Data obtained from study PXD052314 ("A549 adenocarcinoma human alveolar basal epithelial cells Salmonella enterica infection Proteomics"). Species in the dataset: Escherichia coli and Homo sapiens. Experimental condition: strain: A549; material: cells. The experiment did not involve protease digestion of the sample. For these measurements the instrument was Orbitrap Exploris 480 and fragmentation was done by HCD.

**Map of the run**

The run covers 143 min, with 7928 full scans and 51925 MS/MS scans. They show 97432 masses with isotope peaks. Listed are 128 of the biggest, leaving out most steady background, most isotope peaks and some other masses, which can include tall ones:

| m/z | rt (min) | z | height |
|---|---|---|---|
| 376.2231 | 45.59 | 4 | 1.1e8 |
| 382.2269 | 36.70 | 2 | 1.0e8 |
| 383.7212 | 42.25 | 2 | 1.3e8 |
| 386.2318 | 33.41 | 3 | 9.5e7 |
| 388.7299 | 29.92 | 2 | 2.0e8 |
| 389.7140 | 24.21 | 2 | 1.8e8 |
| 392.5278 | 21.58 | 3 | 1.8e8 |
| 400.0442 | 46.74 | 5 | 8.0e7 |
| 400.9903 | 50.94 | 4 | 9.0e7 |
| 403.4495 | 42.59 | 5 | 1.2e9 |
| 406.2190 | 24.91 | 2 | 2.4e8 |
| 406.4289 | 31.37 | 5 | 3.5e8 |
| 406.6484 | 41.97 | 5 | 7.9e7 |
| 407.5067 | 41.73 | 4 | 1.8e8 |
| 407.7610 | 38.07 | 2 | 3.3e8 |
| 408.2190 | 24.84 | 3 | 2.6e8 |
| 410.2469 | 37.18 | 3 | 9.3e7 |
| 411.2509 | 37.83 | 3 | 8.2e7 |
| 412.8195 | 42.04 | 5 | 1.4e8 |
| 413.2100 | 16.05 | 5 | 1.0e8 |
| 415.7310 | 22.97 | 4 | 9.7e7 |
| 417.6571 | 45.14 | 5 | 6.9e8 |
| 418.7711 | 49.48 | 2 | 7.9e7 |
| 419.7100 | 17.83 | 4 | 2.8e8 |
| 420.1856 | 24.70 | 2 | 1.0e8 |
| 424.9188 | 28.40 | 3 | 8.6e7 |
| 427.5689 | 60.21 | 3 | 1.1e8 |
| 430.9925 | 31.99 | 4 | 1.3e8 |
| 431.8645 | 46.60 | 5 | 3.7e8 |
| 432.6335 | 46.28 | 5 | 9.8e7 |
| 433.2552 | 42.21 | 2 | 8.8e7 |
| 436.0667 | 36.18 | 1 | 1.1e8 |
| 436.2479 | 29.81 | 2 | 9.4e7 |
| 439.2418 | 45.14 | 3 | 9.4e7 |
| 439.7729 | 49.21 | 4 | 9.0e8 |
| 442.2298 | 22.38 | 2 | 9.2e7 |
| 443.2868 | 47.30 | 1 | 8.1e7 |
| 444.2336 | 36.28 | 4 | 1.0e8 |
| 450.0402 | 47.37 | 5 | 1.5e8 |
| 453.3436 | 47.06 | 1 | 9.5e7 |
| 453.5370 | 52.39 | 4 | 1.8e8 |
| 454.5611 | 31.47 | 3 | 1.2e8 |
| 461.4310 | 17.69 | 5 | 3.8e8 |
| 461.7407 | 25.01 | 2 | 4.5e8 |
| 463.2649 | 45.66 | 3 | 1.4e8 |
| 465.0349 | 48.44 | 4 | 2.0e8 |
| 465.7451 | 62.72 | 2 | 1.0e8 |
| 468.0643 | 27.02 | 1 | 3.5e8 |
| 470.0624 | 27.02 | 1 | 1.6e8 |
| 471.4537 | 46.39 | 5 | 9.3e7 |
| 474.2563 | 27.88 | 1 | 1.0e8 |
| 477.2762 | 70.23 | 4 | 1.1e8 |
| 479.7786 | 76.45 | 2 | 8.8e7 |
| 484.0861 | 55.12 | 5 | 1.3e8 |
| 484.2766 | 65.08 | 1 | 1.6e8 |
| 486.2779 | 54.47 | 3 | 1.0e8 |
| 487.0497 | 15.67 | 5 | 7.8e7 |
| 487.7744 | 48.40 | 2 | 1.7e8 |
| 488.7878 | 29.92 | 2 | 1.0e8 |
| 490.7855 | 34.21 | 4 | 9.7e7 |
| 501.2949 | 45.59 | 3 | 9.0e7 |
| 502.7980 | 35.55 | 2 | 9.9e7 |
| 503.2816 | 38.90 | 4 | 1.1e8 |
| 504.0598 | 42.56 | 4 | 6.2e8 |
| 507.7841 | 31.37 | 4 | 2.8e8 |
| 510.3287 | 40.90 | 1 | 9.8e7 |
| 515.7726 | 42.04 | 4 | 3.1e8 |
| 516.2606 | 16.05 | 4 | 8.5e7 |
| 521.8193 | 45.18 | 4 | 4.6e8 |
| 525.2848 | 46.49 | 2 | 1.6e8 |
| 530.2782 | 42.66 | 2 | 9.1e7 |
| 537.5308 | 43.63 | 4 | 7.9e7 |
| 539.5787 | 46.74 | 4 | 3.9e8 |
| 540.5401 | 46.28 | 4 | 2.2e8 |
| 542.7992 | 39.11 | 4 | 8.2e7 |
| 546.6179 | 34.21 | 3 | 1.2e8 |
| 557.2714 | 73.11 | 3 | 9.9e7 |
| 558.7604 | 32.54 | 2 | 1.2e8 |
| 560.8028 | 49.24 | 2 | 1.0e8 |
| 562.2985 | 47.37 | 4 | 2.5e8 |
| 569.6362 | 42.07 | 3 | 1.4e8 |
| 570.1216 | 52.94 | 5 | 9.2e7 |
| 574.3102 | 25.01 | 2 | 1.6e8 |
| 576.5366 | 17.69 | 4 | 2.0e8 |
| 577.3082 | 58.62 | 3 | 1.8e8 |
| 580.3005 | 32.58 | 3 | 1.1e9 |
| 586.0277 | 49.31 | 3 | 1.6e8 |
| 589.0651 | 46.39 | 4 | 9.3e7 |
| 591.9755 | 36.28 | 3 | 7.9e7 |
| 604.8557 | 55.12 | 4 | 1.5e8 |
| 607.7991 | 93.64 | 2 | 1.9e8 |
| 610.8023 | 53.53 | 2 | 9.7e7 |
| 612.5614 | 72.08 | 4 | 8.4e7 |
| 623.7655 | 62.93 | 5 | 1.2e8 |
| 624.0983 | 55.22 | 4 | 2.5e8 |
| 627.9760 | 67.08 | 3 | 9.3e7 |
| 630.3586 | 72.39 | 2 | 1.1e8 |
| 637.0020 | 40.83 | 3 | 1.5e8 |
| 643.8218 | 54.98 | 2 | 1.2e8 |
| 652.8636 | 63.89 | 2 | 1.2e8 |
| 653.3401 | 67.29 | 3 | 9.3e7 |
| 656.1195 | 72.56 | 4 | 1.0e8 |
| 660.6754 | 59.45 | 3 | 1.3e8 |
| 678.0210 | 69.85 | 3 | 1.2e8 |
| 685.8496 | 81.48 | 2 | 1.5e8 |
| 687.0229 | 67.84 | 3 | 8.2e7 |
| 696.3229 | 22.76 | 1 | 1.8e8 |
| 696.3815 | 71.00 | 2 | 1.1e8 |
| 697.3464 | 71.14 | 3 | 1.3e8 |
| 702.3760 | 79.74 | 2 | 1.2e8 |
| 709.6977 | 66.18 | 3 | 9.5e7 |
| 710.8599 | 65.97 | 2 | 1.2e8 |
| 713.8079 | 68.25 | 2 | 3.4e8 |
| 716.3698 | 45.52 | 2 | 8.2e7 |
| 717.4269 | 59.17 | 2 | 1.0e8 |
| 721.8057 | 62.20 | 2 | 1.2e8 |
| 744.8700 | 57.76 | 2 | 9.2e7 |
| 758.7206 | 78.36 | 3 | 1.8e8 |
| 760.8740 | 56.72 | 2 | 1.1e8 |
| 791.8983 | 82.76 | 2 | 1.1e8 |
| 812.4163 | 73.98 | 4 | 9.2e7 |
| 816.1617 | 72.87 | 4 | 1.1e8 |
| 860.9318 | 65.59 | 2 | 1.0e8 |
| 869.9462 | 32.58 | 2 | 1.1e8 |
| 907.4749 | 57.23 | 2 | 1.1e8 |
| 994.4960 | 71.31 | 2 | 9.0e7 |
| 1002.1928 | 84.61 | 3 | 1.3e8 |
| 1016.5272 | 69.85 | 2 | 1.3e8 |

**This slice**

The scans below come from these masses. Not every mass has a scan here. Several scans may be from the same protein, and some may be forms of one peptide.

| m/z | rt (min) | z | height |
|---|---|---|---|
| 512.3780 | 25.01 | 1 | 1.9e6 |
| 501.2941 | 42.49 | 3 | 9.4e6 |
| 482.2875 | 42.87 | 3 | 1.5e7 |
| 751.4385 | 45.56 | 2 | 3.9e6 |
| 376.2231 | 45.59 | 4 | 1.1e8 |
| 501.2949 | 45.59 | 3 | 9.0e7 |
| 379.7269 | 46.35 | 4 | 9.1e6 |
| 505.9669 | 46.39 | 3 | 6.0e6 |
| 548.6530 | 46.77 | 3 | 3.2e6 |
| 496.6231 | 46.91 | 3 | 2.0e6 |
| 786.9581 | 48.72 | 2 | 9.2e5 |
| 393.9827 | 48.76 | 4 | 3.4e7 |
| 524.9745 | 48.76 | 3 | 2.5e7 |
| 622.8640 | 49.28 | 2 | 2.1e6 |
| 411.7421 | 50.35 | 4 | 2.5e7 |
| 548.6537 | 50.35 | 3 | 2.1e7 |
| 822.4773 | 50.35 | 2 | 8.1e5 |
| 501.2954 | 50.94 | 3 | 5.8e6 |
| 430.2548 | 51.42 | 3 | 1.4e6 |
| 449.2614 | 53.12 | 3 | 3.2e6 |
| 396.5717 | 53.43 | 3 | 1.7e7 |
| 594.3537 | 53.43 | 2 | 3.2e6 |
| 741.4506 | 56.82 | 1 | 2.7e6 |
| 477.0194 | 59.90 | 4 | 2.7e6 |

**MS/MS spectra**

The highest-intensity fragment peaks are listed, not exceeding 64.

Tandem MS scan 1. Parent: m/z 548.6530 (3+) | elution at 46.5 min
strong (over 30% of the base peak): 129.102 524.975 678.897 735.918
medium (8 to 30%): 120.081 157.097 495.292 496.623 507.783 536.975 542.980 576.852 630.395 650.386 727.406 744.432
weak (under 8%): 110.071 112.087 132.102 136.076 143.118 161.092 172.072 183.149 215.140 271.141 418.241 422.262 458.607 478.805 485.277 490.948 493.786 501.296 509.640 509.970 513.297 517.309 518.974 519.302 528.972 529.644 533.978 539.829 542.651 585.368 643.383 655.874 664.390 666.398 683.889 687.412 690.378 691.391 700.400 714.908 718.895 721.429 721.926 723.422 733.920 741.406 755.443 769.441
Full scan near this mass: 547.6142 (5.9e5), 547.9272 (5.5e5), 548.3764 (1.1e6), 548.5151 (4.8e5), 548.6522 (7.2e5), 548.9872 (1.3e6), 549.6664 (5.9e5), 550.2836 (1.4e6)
Proposed peptides:
1. GVNGFGRIGRLVTRAA, 99%
Protein: Glyceraldehyde-3-phosphate dehydrogenase (GAPDH, P04406)
Peak assignments: y2 = 161.092; y4 = 418.241; y5 = 517.309; y6 = 630.395; y8^2+ = 422.262; y9^2+ = 478.805; y11^2+ = 585.368; y13^2+ = 687.412; y13^3+ = 458.607; y14^2+ = 744.432; y14^3+ = 496.623; y15^3+ = 529.644; b2 = 157.097; b3 = 271.141; b10^2+ = 507.783; b13^2+ = 664.390; y11-NH3^2+ = 576.852; y12-NH3^2+ = 650.386; y13-NH3^2+ = 678.897; y14-NH3^2+ = 735.918; b13-NH3^2+ = 655.874; b14-NH3^2+ = 733.920; b15-NH3^2+ = 769.441; a2 = 129.102; prec-H2O^3+ = 542.651; prec-NH3^3+ = 542.980; internal NG = 172.072; R-NH3 immonium = 112.087; F immonium = 120.081

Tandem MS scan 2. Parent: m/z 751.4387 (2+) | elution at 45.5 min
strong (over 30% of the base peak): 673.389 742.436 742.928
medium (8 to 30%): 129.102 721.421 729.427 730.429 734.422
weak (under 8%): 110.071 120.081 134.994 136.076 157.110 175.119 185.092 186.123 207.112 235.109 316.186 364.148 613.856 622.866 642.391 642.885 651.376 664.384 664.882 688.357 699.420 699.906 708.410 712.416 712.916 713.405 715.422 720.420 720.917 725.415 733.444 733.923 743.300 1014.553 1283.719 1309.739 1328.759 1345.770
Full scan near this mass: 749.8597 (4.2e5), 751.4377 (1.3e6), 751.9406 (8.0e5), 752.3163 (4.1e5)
Proposed peptides:
1. GVNGFGRIGRLVTR, 90%
Protein: Glyceraldehyde-3-phosphate dehydrogenase (GAPDH, P04406)
Peak assignments: y1 = 175.119; y12 = 1345.770; y12^2+ = 673.389; b7 = 688.357; b10 = 1014.553; b12^2+ = 613.856; b13^2+ = 664.384; y12-NH3 = 1328.759; y12-NH3^2+ = 664.882; b13-H2O = 1309.739; a2 = 129.102; prec-H2O^2+ = 742.436; prec-NH3^2+ = 742.928; F immonium = 120.081

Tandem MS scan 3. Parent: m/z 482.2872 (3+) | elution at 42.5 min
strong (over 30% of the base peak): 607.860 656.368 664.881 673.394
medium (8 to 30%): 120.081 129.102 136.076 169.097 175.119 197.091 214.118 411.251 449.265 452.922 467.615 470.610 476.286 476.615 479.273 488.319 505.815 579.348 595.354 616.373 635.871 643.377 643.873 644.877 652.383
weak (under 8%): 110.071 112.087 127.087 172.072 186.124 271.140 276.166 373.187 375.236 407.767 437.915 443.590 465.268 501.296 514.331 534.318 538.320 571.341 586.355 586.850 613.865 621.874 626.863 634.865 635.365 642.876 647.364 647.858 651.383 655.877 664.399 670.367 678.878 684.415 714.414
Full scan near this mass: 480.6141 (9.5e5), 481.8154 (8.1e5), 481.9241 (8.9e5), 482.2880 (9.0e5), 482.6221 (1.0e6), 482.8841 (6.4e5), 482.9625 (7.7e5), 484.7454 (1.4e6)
Relative to scan 2, this peptide measures about 57.02 Da lighter. Recurring here: that scan's y1 and y12^2+. Moved by the same mass, divided by the ion's charge: scan 2's b13^2+ to 635.871 (b12^2+ here).
Proposed peptides:
1. VNGFGRIGRLVTR, 99%
Protein: Glyceraldehyde-3-phosphate dehydrogenase (GAPDH, P04406)
Peak assignments: y1 = 175.119; y2 = 276.166; y3 = 375.236; y4 = 488.319; y7^2+ = 407.767; y9^2+ = 514.331; y11^2+ = 616.373; y11^3+ = 411.251; y12^2+ = 673.394; y12^3+ = 449.265; b2 = 214.118; b3 = 271.140; b9^2+ = 479.273; b12^2+ = 635.871; y6-NH3 = 684.415; y9-NH3^2+ = 505.815; y10-NH3^2+ = 579.348; y11-NH3^2+ = 607.860; y12-NH3^2+ = 664.881; b2-NH3 = 197.091; b12-H2O^2+ = 626.863; a2 = 186.124; prec-H2O^3+ = 476.286; prec-NH3^3+ = 476.615; internal NG = 172.072; R-NH3 immonium = 112.087; F immonium = 120.081

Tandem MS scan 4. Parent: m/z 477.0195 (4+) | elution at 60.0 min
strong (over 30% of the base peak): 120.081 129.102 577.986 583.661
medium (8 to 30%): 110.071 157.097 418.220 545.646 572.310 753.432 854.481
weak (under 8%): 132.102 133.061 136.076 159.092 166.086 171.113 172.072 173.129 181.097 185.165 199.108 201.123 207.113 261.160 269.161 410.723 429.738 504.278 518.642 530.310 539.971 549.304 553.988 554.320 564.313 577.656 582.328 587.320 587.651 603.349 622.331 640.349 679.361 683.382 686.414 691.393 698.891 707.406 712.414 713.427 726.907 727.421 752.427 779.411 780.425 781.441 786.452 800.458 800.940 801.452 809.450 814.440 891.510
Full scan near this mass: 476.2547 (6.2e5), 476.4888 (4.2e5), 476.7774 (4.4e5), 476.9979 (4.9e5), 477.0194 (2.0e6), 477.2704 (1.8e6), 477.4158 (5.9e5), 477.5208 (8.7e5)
Against scan 1, the neutral mass is about 261.11 Da heavier. The peaks in common include that scan's b2. Shifted by that mass, divided by the ion's charge: that scan's y4 to 679.361 (y6 here), y6 to 891.510 (y8 here), y13^3+ to 545.646 (y15^3+ here), y14^3+ to 583.661 (y16^3+ here).
Proposed peptides:
1. GVNGFGRIGRLVTRAAFN, 90%
Protein: Glyceraldehyde-3-phosphate dehydrogenase (GAPDH, P04406)
Peak assignments: y1 = 133.061; y6 = 679.361; y8 = 891.510; y15^3+ = 545.646; y16^3+ = 583.661; b2 = 157.097; b8 = 801.452; b9^2+ = 429.738; y13-NH3^2+ = 707.406; y15-NH3^2+ = 809.450; a2 = 129.102; internal IG = 171.113; internal NG = 172.072; internal VT-CO = 173.129; internal VT = 201.123; internal GFGR = 418.220; F immonium = 120.081

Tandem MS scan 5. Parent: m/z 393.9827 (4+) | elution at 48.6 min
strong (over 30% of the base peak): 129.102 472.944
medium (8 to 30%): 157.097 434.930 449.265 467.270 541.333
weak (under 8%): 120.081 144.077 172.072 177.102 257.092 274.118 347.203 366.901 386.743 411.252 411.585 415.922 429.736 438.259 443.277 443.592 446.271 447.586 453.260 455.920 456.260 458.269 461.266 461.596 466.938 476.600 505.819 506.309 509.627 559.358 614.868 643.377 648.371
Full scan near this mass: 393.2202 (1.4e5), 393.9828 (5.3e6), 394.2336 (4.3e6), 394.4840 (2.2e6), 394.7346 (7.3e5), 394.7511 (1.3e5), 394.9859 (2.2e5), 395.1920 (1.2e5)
Compared with scan 1, the neutral mass is about 71.04 Da lighter. Recurring here: that scan's b2. Shifted by that mass, divided by the ion's charge: that scan's y4 to 347.203 (y3 here), y5 to 446.271 (y4 here), y6 to 559.358 (y5 here), y8^2+ to 386.743 (y7^2+ here), y13^3+ to 434.930 (y12^3+ here).
Proposed peptides:
1. GVNGFGRIGRLVTRA, 99%
Protein: Glyceraldehyde-3-phosphate dehydrogenase (GAPDH, P04406)
Peak assignments: y3 = 347.203; y4 = 446.271; y5 = 559.358; y7^2+ = 386.743; y10^3+ = 366.901; y11^3+ = 415.922; y12^3+ = 434.930; y13^3+ = 472.944; b2 = 157.097; b9^2+ = 429.736; y10-NH3^2+ = 541.333; y11-NH3^2+ = 614.868; y12-NH3^2+ = 643.377; a2 = 129.102; internal NG-CO = 144.077; internal NG = 172.072; F immonium = 120.081

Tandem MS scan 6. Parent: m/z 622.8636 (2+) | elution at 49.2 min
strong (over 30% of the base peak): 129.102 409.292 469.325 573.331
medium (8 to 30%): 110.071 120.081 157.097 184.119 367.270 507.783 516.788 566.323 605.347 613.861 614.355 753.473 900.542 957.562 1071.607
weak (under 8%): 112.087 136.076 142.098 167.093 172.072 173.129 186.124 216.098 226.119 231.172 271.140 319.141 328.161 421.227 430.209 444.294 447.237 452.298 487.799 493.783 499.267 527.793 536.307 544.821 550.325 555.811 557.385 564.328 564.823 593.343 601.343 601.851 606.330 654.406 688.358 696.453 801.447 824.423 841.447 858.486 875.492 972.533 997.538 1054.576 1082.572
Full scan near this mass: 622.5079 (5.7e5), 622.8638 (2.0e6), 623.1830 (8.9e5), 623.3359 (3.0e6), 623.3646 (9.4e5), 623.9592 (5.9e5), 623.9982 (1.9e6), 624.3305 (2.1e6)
Relative to scan 1, this peptide measures about 399.22 Da lighter. Recurring here: that scan's b2, b3 and b10^2+. Moved by the same mass, divided by the ion's charge: that scan's y6 to 231.172 (y2 here), y13^2+ to 487.799 (y9^2+ here), y14^2+ to 544.821 (y10^2+ here).
Proposed peptides:
1. GVNGFGRIGRLV, 99%
Protein: Glyceraldehyde-3-phosphate dehydrogenase (GAPDH, P04406)
Peak assignments: y2 = 231.172; y4 = 444.294; y5 = 557.385; y9^2+ = 487.799; y10^2+ = 544.821; b2 = 157.097; b3 = 271.140; b4 = 328.161; b7 = 688.358; b8 = 801.447; b10^2+ = 507.783; b11^2+ = 564.328; y6-NH3 = 696.453; y7-NH3 = 753.473; y8-NH3 = 900.542; y9-NH3 = 957.562; y10-NH3 = 1071.607; y10-NH3^2+ = 536.307; b9-NH3 = 841.447; b9-NH3^2+ = 421.227; b10-NH3 = 997.538; b10-NH3^2+ = 499.267; b11-NH3^2+ = 555.811; a2 = 129.102; prec-H2O^2+ = 613.861; prec-NH3^2+ = 614.355; internal NGF = 319.141; R-NH3 immonium = 112.087; F immonium = 120.081

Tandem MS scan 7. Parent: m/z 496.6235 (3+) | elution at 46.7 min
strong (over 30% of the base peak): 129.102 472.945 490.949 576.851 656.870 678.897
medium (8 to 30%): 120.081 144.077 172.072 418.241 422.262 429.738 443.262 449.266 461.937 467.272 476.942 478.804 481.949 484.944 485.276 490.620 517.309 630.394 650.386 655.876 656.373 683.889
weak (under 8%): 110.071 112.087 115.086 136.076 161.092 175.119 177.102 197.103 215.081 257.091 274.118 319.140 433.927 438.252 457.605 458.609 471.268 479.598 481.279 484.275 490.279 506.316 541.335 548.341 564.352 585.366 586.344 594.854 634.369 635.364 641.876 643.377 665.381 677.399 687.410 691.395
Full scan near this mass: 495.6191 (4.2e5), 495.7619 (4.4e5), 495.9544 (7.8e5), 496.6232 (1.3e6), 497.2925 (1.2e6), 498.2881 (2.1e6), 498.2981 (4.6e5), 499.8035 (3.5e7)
Against scan 1, this peptide measures about 156.09 Da lighter. Shared peaks include scan 1's y4, y5, y6, y8^2+, y9^2+, y11^2+, y13^2+ and y13^3+. Shifted by that mass, divided by the ion's charge: scan 1's b10^2+ to 429.738 (b8^2+ here), b13^2+ to 586.344 (b11^2+ here).
Proposed peptides:
1. NGFGRIGRLVTRAA, 99%
Protein: Glyceraldehyde-3-phosphate dehydrogenase (GAPDH, P04406)
Peak assignments: y2 = 161.092; y4 = 418.241; y5 = 517.309; y6 = 630.394; y8^2+ = 422.262; y9^2+ = 478.804; y11^2+ = 585.366; y13^2+ = 687.410; y13^3+ = 458.609; b2 = 172.072; b3 = 319.140; b8^2+ = 429.738; b11^2+ = 586.344; y10-NH3^2+ = 548.341; y11-NH3^2+ = 576.851; y12-NH3^2+ = 650.386; y13-NH3^2+ = 678.897; b12-NH3^2+ = 655.876; b13-NH3^2+ = 691.395; a2 = 144.077; prec-H2O^3+ = 490.620; prec-NH3^3+ = 490.949; R-NH3 immonium = 112.087; F immonium = 120.081; b12-NH3^2+ isotope = 656.373

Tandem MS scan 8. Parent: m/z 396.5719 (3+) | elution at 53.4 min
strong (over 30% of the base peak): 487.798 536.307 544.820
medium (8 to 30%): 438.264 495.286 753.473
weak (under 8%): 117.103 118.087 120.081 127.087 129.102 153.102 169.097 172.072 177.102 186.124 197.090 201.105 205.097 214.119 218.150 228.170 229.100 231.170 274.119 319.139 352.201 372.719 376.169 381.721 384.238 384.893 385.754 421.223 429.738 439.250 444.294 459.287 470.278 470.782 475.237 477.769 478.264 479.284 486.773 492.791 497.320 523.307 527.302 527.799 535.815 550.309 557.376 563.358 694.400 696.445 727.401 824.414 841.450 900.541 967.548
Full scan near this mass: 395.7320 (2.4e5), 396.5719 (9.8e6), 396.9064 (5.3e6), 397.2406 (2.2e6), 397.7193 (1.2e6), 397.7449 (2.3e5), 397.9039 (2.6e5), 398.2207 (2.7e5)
Against scan 6, this peptide measures about 57.02 Da lighter. Recurring here: scan 6's y2, y4, y5, y9^2+ and y10^2+. Shifted by that mass, divided by the ion's charge: scan 6's b3 to 214.119 (b2 here), b11^2+ to 535.815 (b10^2+ here).
Proposed peptides:
1. VNGFGRIGRLV, 99%
Protein: Glyceraldehyde-3-phosphate dehydrogenase (GAPDH, P04406)
Peak assignments: y1 = 118.087; y2 = 231.170; y4 = 444.294; y5 = 557.376; y7^2+ = 385.754; y8^2+ = 459.287; y9^2+ = 487.798; y10^2+ = 544.820; b2 = 214.119; b10^2+ = 535.815; y7-NH3 = 753.473; y8-NH3 = 900.541; y9-NH3^2+ = 479.284; y10-NH3^2+ = 536.307; b2-NH3 = 197.090; b10-NH3^2+ = 527.302; a2 = 186.124; internal NG = 172.072; internal GF-CO = 177.102; internal GF = 205.097; internal NGF = 319.139; internal GRIG = 384.238; F immonium = 120.081; b10-NH3^2+ isotope = 527.799

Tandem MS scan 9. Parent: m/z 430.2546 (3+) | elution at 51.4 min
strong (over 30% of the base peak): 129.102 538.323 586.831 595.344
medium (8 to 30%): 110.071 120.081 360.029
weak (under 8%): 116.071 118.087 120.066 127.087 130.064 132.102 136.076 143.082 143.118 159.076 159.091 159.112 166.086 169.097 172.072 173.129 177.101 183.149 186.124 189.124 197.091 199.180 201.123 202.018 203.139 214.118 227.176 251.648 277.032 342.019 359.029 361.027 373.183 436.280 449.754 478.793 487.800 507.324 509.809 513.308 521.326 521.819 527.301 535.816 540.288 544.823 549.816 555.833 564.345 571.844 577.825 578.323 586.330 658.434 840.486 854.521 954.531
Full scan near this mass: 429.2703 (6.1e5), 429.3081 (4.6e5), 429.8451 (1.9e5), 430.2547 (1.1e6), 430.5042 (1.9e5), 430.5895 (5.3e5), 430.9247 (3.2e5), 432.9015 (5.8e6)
Compared with scan 8, this peptide measures about 101.05 Da heavier. The peaks in common include scan 8's b2 and b10^2+. Moved by the same mass, divided by the ion's charge: that scan's y7^2+ to 436.280 (y8^2+ here), y8^2+ to 509.809 (y9^2+ here), y9^2+ to 538.323 (y10^2+ here), y10^2+ to 595.344 (y11^2+ here).
Proposed peptides:
1. VNGFGRIGRLVT, 98%
Protein: Glyceraldehyde-3-phosphate dehydrogenase (GAPDH, P04406)
Peak assignments: y1 = 120.066; y8^2+ = 436.280; y9^2+ = 509.809; y10^2+ = 538.323; y11^2+ = 595.344; b2 = 214.118; b10^2+ = 535.816; y2-H2O = 201.123; y8-NH3 = 854.521; y11-NH3^2+ = 586.831; b2-NH3 = 197.091; b10-NH3^2+ = 527.301; a2 = 186.124; internal NG = 172.072; F immonium = 120.081

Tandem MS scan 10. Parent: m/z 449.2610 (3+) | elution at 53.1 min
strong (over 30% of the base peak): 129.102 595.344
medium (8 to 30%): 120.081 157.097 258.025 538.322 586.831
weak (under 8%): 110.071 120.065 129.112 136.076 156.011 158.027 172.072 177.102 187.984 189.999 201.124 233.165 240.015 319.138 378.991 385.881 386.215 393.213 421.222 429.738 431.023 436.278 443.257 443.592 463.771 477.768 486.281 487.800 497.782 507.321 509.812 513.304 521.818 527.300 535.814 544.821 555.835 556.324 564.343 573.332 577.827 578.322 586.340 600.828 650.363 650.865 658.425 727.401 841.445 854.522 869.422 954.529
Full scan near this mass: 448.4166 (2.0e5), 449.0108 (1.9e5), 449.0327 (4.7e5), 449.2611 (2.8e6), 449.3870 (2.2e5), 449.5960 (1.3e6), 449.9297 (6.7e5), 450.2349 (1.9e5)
Against scan 9, this peptide measures about 57.02 Da heavier. Recurring here: that scan's y1, y8^2+, y9^2+, y10^2+ and y11^2+.
Proposed peptides:
1. GVNGFGRIGRLVT, 99%
Protein: Glyceraldehyde-3-phosphate dehydrogenase (GAPDH, P04406)
Peak assignments: y1 = 120.065; y6 = 658.425; y8^2+ = 436.278; y9^2+ = 509.812; y10^2+ = 538.322; y11^2+ = 595.344; b2 = 157.097; y2-H2O = 201.124; y8-NH3 = 854.522; y11-H2O^2+ = 586.340; y11-NH3^2+ = 586.831; b9-NH3^2+ = 421.222; a2 = 129.102; prec-H2O^3+ = 443.257; internal NG = 172.072; internal NGF = 319.138; F immonium = 120.081; R immonium = 129.112; prec-H2O^3+ isotope = 443.592

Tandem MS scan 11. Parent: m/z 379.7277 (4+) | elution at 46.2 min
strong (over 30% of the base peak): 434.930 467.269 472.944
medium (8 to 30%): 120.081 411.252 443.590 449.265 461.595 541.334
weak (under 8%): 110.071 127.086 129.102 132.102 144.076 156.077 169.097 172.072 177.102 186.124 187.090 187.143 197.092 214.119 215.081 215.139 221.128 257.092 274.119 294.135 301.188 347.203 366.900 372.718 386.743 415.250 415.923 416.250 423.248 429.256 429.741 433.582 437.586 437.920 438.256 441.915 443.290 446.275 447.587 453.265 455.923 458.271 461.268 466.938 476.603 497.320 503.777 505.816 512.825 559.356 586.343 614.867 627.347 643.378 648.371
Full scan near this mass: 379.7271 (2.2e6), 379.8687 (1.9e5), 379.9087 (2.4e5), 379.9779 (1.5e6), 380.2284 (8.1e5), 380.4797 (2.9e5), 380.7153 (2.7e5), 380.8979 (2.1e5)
Against scan 5, this peptide measures about 57.02 Da lighter. Shared peaks include that scan's y3, y4, y5, y7^2+, y10^3+, y11^3+, y12^3+ and y13^3+.
Proposed peptides:
1. VNGFGRIGRLVTRA, 99%
Protein: Glyceraldehyde-3-phosphate dehydrogenase (GAPDH, P04406)
Peak assignments: y3 = 347.203; y4 = 446.275; y5 = 559.356; y7^2+ = 386.743; y8^2+ = 443.290; y10^3+ = 366.900; y11^3+ = 415.923; y12^3+ = 434.930; y13^3+ = 472.944; b2 = 214.119; y9-NH3^2+ = 512.825; y10-NH3^2+ = 541.334; y11-NH3^2+ = 614.867; y12-NH3^2+ = 643.378; b2-NH3 = 197.092; a2 = 186.124; internal NG-CO = 144.076; internal NG = 172.072; F immonium = 120.081

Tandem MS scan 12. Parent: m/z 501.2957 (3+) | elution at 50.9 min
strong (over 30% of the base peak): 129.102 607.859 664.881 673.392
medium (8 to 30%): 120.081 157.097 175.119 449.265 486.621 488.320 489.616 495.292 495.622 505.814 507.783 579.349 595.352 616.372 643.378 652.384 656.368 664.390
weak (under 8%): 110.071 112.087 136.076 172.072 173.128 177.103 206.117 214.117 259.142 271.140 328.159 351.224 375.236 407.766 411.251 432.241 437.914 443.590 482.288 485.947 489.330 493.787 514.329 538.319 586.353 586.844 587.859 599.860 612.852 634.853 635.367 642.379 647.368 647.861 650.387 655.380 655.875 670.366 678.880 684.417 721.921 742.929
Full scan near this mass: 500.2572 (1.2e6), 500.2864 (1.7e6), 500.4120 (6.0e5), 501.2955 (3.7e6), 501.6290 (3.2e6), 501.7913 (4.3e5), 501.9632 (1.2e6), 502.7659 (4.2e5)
The same neutral mass as scan 2, at another charge, but 5 min later. The peaks in common include scan 2's b13^2+, y1 and y12^2+.
Proposed peptides:
1. GVNGFGRIGRLVTR, 99%
Protein: Glyceraldehyde-3-phosphate dehydrogenase (GAPDH, P04406)
Peak assignments: y1 = 175.119; y3 = 375.236; y4 = 488.320; y6^2+ = 351.224; y7^2+ = 407.766; y9^2+ = 514.329; y10^2+ = 587.859; y11^2+ = 616.372; y11^3+ = 411.251; y12^2+ = 673.392; y12^3+ = 449.265; y13^3+ = 482.288; b2 = 157.097; b3 = 271.140; b4 = 328.159; b10^2+ = 507.783; b13^2+ = 664.390; y2-NH3 = 259.142; y6-NH3 = 684.417; y9-NH3^2+ = 505.814; y10-NH3^2+ = 579.349; y11-NH3^2+ = 607.859; y12-NH3^2+ = 664.881; b13-H2O^2+ = 655.380; b13-NH3^2+ = 655.875; a2 = 129.102; prec-H2O^3+ = 495.292; prec-NH3^3+ = 495.622; internal NG = 172.072; internal VN = 214.117; R-NH3 immonium = 112.087; F immonium = 120.081

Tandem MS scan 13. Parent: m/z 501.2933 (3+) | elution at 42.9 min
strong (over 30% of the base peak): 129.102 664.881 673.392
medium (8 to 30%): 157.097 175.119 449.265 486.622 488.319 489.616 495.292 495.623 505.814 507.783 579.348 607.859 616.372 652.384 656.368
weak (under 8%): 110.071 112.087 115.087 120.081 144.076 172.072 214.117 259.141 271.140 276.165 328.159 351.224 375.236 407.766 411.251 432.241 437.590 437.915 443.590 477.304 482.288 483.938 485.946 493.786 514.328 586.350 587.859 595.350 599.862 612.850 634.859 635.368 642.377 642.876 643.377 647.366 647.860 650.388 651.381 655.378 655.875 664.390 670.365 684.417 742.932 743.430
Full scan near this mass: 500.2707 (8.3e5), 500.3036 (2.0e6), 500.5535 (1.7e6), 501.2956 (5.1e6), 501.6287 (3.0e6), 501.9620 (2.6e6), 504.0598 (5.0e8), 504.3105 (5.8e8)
Same neutral mass as scan 2, at another charge, but 3 min earlier. The peaks in common include that scan's b13^2+, y1 and y12^2+.
Proposed peptides:
1. GVNGFGRIGRLVTR, 99%
Protein: Glyceraldehyde-3-phosphate dehydrogenase (GAPDH, P04406)
Peak assignments: y1 = 175.119; y2 = 276.165; y3 = 375.236; y4 = 488.319; y6^2+ = 351.224; y7^2+ = 407.766; y9^2+ = 514.328; y10^2+ = 587.859; y11^2+ = 616.372; y11^3+ = 411.251; y12^2+ = 673.392; y12^3+ = 449.265; y13^3+ = 482.288; b2 = 157.097; b3 = 271.140; b4 = 328.159; b10^2+ = 507.783; b13^2+ = 664.390; y2-NH3 = 259.141; y6-NH3 = 684.417; y8-NH3^2+ = 477.304; y9-NH3^2+ = 505.814; y10-NH3^2+ = 579.348; y11-NH3^2+ = 607.859; y12-NH3^2+ = 664.881; b13-H2O^2+ = 655.378; b13-NH3^2+ = 655.875; a2 = 129.102; prec-H2O^3+ = 495.292; prec-NH3^3+ = 495.623; internal NG-CO = 144.076; internal NG = 172.072; internal VN = 214.117; R-NH3 immonium = 112.087; F immonium = 120.081

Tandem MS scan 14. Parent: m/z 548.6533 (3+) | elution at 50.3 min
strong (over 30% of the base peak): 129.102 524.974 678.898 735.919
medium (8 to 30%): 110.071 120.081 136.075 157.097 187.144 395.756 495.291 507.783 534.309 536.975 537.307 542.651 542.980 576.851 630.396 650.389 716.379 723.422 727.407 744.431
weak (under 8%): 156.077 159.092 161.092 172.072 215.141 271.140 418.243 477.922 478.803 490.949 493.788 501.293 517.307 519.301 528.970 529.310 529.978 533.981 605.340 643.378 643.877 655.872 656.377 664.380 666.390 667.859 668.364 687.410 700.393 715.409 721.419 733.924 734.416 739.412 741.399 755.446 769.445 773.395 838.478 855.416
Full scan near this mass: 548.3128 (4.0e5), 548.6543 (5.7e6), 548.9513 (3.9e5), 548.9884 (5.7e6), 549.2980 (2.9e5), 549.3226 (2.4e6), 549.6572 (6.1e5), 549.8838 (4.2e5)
The same precursor as scan 1, but 4 min later. The peaks in common include scan 1's b13^2+, y2, y4, y5, y6, y9^2+, y13^2+ and y14^2+.
Proposed peptides:
1. GVNGFGRIGRLVTRAA, 99%
Protein: Glyceraldehyde-3-phosphate dehydrogenase (GAPDH, P04406)
Peak assignments: y2 = 161.092; y4 = 418.243; y5 = 517.307; y6 = 630.396; y9^2+ = 478.803; y13^2+ = 687.410; y14^2+ = 744.431; b2 = 157.097; b3 = 271.140; b10^2+ = 507.783; b13^2+ = 664.380; y11-NH3^2+ = 576.851; y12-NH3^2+ = 650.389; y13-NH3^2+ = 678.898; y14-NH3^2+ = 735.919; b13-NH3^2+ = 655.872; b14-NH3^2+ = 733.924; b15-NH3^2+ = 769.445; a2 = 129.102; prec-H2O^3+ = 542.651; prec-NH3^3+ = 542.980; internal NG = 172.072; F immonium = 120.081; b13-NH3^2+ isotope = 656.377

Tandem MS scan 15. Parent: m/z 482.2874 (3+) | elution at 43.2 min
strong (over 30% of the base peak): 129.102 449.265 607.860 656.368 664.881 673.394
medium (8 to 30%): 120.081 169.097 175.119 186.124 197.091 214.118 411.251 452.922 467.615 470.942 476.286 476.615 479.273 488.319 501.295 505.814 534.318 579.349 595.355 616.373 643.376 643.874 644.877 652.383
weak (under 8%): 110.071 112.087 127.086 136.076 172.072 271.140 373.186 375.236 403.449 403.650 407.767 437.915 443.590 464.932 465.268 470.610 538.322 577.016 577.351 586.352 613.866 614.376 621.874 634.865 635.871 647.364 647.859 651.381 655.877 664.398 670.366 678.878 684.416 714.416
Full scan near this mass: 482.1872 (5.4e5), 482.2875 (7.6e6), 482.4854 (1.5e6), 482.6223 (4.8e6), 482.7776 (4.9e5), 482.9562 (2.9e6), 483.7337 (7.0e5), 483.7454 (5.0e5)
The same precursor as scan 3. Shared peaks include scan 3's y1, y3, y4, y7^2+, y11^2+, y11^3+, y12^2+ and y12^3+.
Proposed peptides:
1. VNGFGRIGRLVTR, 99%
Protein: Glyceraldehyde-3-phosphate dehydrogenase (GAPDH, P04406)
Peak assignments: y1 = 175.119; y3 = 375.236; y4 = 488.319; y7^2+ = 407.767; y11^2+ = 616.373; y11^3+ = 411.251; y12^2+ = 673.394; y12^3+ = 449.265; b2 = 214.118; b3 = 271.140; b9^2+ = 479.273; b12^2+ = 635.871; y6-NH3 = 684.416; y9-NH3^2+ = 505.814; y10-NH3^2+ = 579.349; y11-NH3^2+ = 607.860; y12-NH3^2+ = 664.881; b2-NH3 = 197.091; a2 = 186.124; prec-H2O^3+ = 476.286; prec-NH3^3+ = 476.615; internal NG = 172.072; R-NH3 immonium = 112.087; F immonium = 120.081

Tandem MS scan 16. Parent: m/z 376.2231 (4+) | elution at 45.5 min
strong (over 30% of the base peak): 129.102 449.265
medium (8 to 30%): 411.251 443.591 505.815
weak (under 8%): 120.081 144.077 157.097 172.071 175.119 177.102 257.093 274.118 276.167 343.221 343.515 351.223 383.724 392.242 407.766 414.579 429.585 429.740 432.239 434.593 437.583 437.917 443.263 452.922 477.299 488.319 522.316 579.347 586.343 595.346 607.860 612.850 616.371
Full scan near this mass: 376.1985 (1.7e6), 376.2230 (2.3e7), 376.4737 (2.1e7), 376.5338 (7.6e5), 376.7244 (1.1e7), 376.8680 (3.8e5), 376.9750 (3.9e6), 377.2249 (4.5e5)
The same neutral mass as scan 12, at another charge, but 5 min earlier. Shared peaks include scan 12's b2, y1, y4, y6^2+, y7^2+, y11^2+, y11^3+ and y12^3+.
Proposed peptides:
1. GVNGFGRIGRLVTR, 99%
Protein: Glyceraldehyde-3-phosphate dehydrogenase (GAPDH, P04406)
Peak assignments: y1 = 175.119; y2 = 276.167; y4 = 488.319; y6^2+ = 351.223; y7^2+ = 407.766; y9^3+ = 343.221; y10^3+ = 392.242; y11^2+ = 616.371; y11^3+ = 411.251; y12^3+ = 449.265; b2 = 157.097; y8-NH3^2+ = 477.299; y9-NH3^2+ = 505.815; y10-NH3^2+ = 579.347; y11-NH3^2+ = 607.860; a2 = 129.102; internal NG-CO = 144.077; internal NG = 172.071; F immonium = 120.081

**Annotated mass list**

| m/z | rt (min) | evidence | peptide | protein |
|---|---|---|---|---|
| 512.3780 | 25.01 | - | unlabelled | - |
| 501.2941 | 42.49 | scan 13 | GVNGFGRIGRLVTR | GAPDH |
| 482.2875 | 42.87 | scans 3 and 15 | VNGFGRIGRLVTR | GAPDH |
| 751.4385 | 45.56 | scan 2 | GVNGFGRIGRLVTR | GAPDH |
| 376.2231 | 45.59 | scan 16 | GVNGFGRIGRLVTR | GAPDH |
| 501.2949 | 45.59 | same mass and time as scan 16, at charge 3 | GVNGFGRIGRLVTR | GAPDH |
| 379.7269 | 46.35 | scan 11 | VNGFGRIGRLVTRA | GAPDH |
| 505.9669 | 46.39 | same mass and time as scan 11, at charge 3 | VNGFGRIGRLVTRA | GAPDH |
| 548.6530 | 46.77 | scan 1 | GVNGFGRIGRLVTRAA | GAPDH |
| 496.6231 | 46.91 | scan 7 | NGFGRIGRLVTRAA | GAPDH |
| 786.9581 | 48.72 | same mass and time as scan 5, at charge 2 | GVNGFGRIGRLVTRA | GAPDH |
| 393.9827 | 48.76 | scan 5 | GVNGFGRIGRLVTRA | GAPDH |
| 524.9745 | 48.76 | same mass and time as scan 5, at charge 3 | GVNGFGRIGRLVTRA | GAPDH |
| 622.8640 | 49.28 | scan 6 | GVNGFGRIGRLV | GAPDH |
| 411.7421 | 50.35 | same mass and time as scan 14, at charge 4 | GVNGFGRIGRLVTRAA | GAPDH |
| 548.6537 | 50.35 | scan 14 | GVNGFGRIGRLVTRAA | GAPDH |
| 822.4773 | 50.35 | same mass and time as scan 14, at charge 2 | GVNGFGRIGRLVTRAA | GAPDH |
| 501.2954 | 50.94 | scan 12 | GVNGFGRIGRLVTR | GAPDH |
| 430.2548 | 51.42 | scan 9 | VNGFGRIGRLVT | GAPDH |
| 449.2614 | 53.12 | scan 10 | GVNGFGRIGRLVT | GAPDH |
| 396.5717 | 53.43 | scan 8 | VNGFGRIGRLV | GAPDH |
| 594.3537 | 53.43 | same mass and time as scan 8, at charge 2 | VNGFGRIGRLV | GAPDH |
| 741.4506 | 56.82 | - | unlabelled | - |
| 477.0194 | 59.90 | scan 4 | GVNGFGRIGRLVTRAAFN | GAPDH |

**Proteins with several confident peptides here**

- Scans 1, 2, 3, 4, 5, 6, 7, 8, 9, 10, 11, 12, 13, 14, 15 and 16: 11 peptides of Glyceraldehyde-3-phosphate dehydrogenase (GAPDH, P04406). These scans cover residues 7-24 of its 335 residues.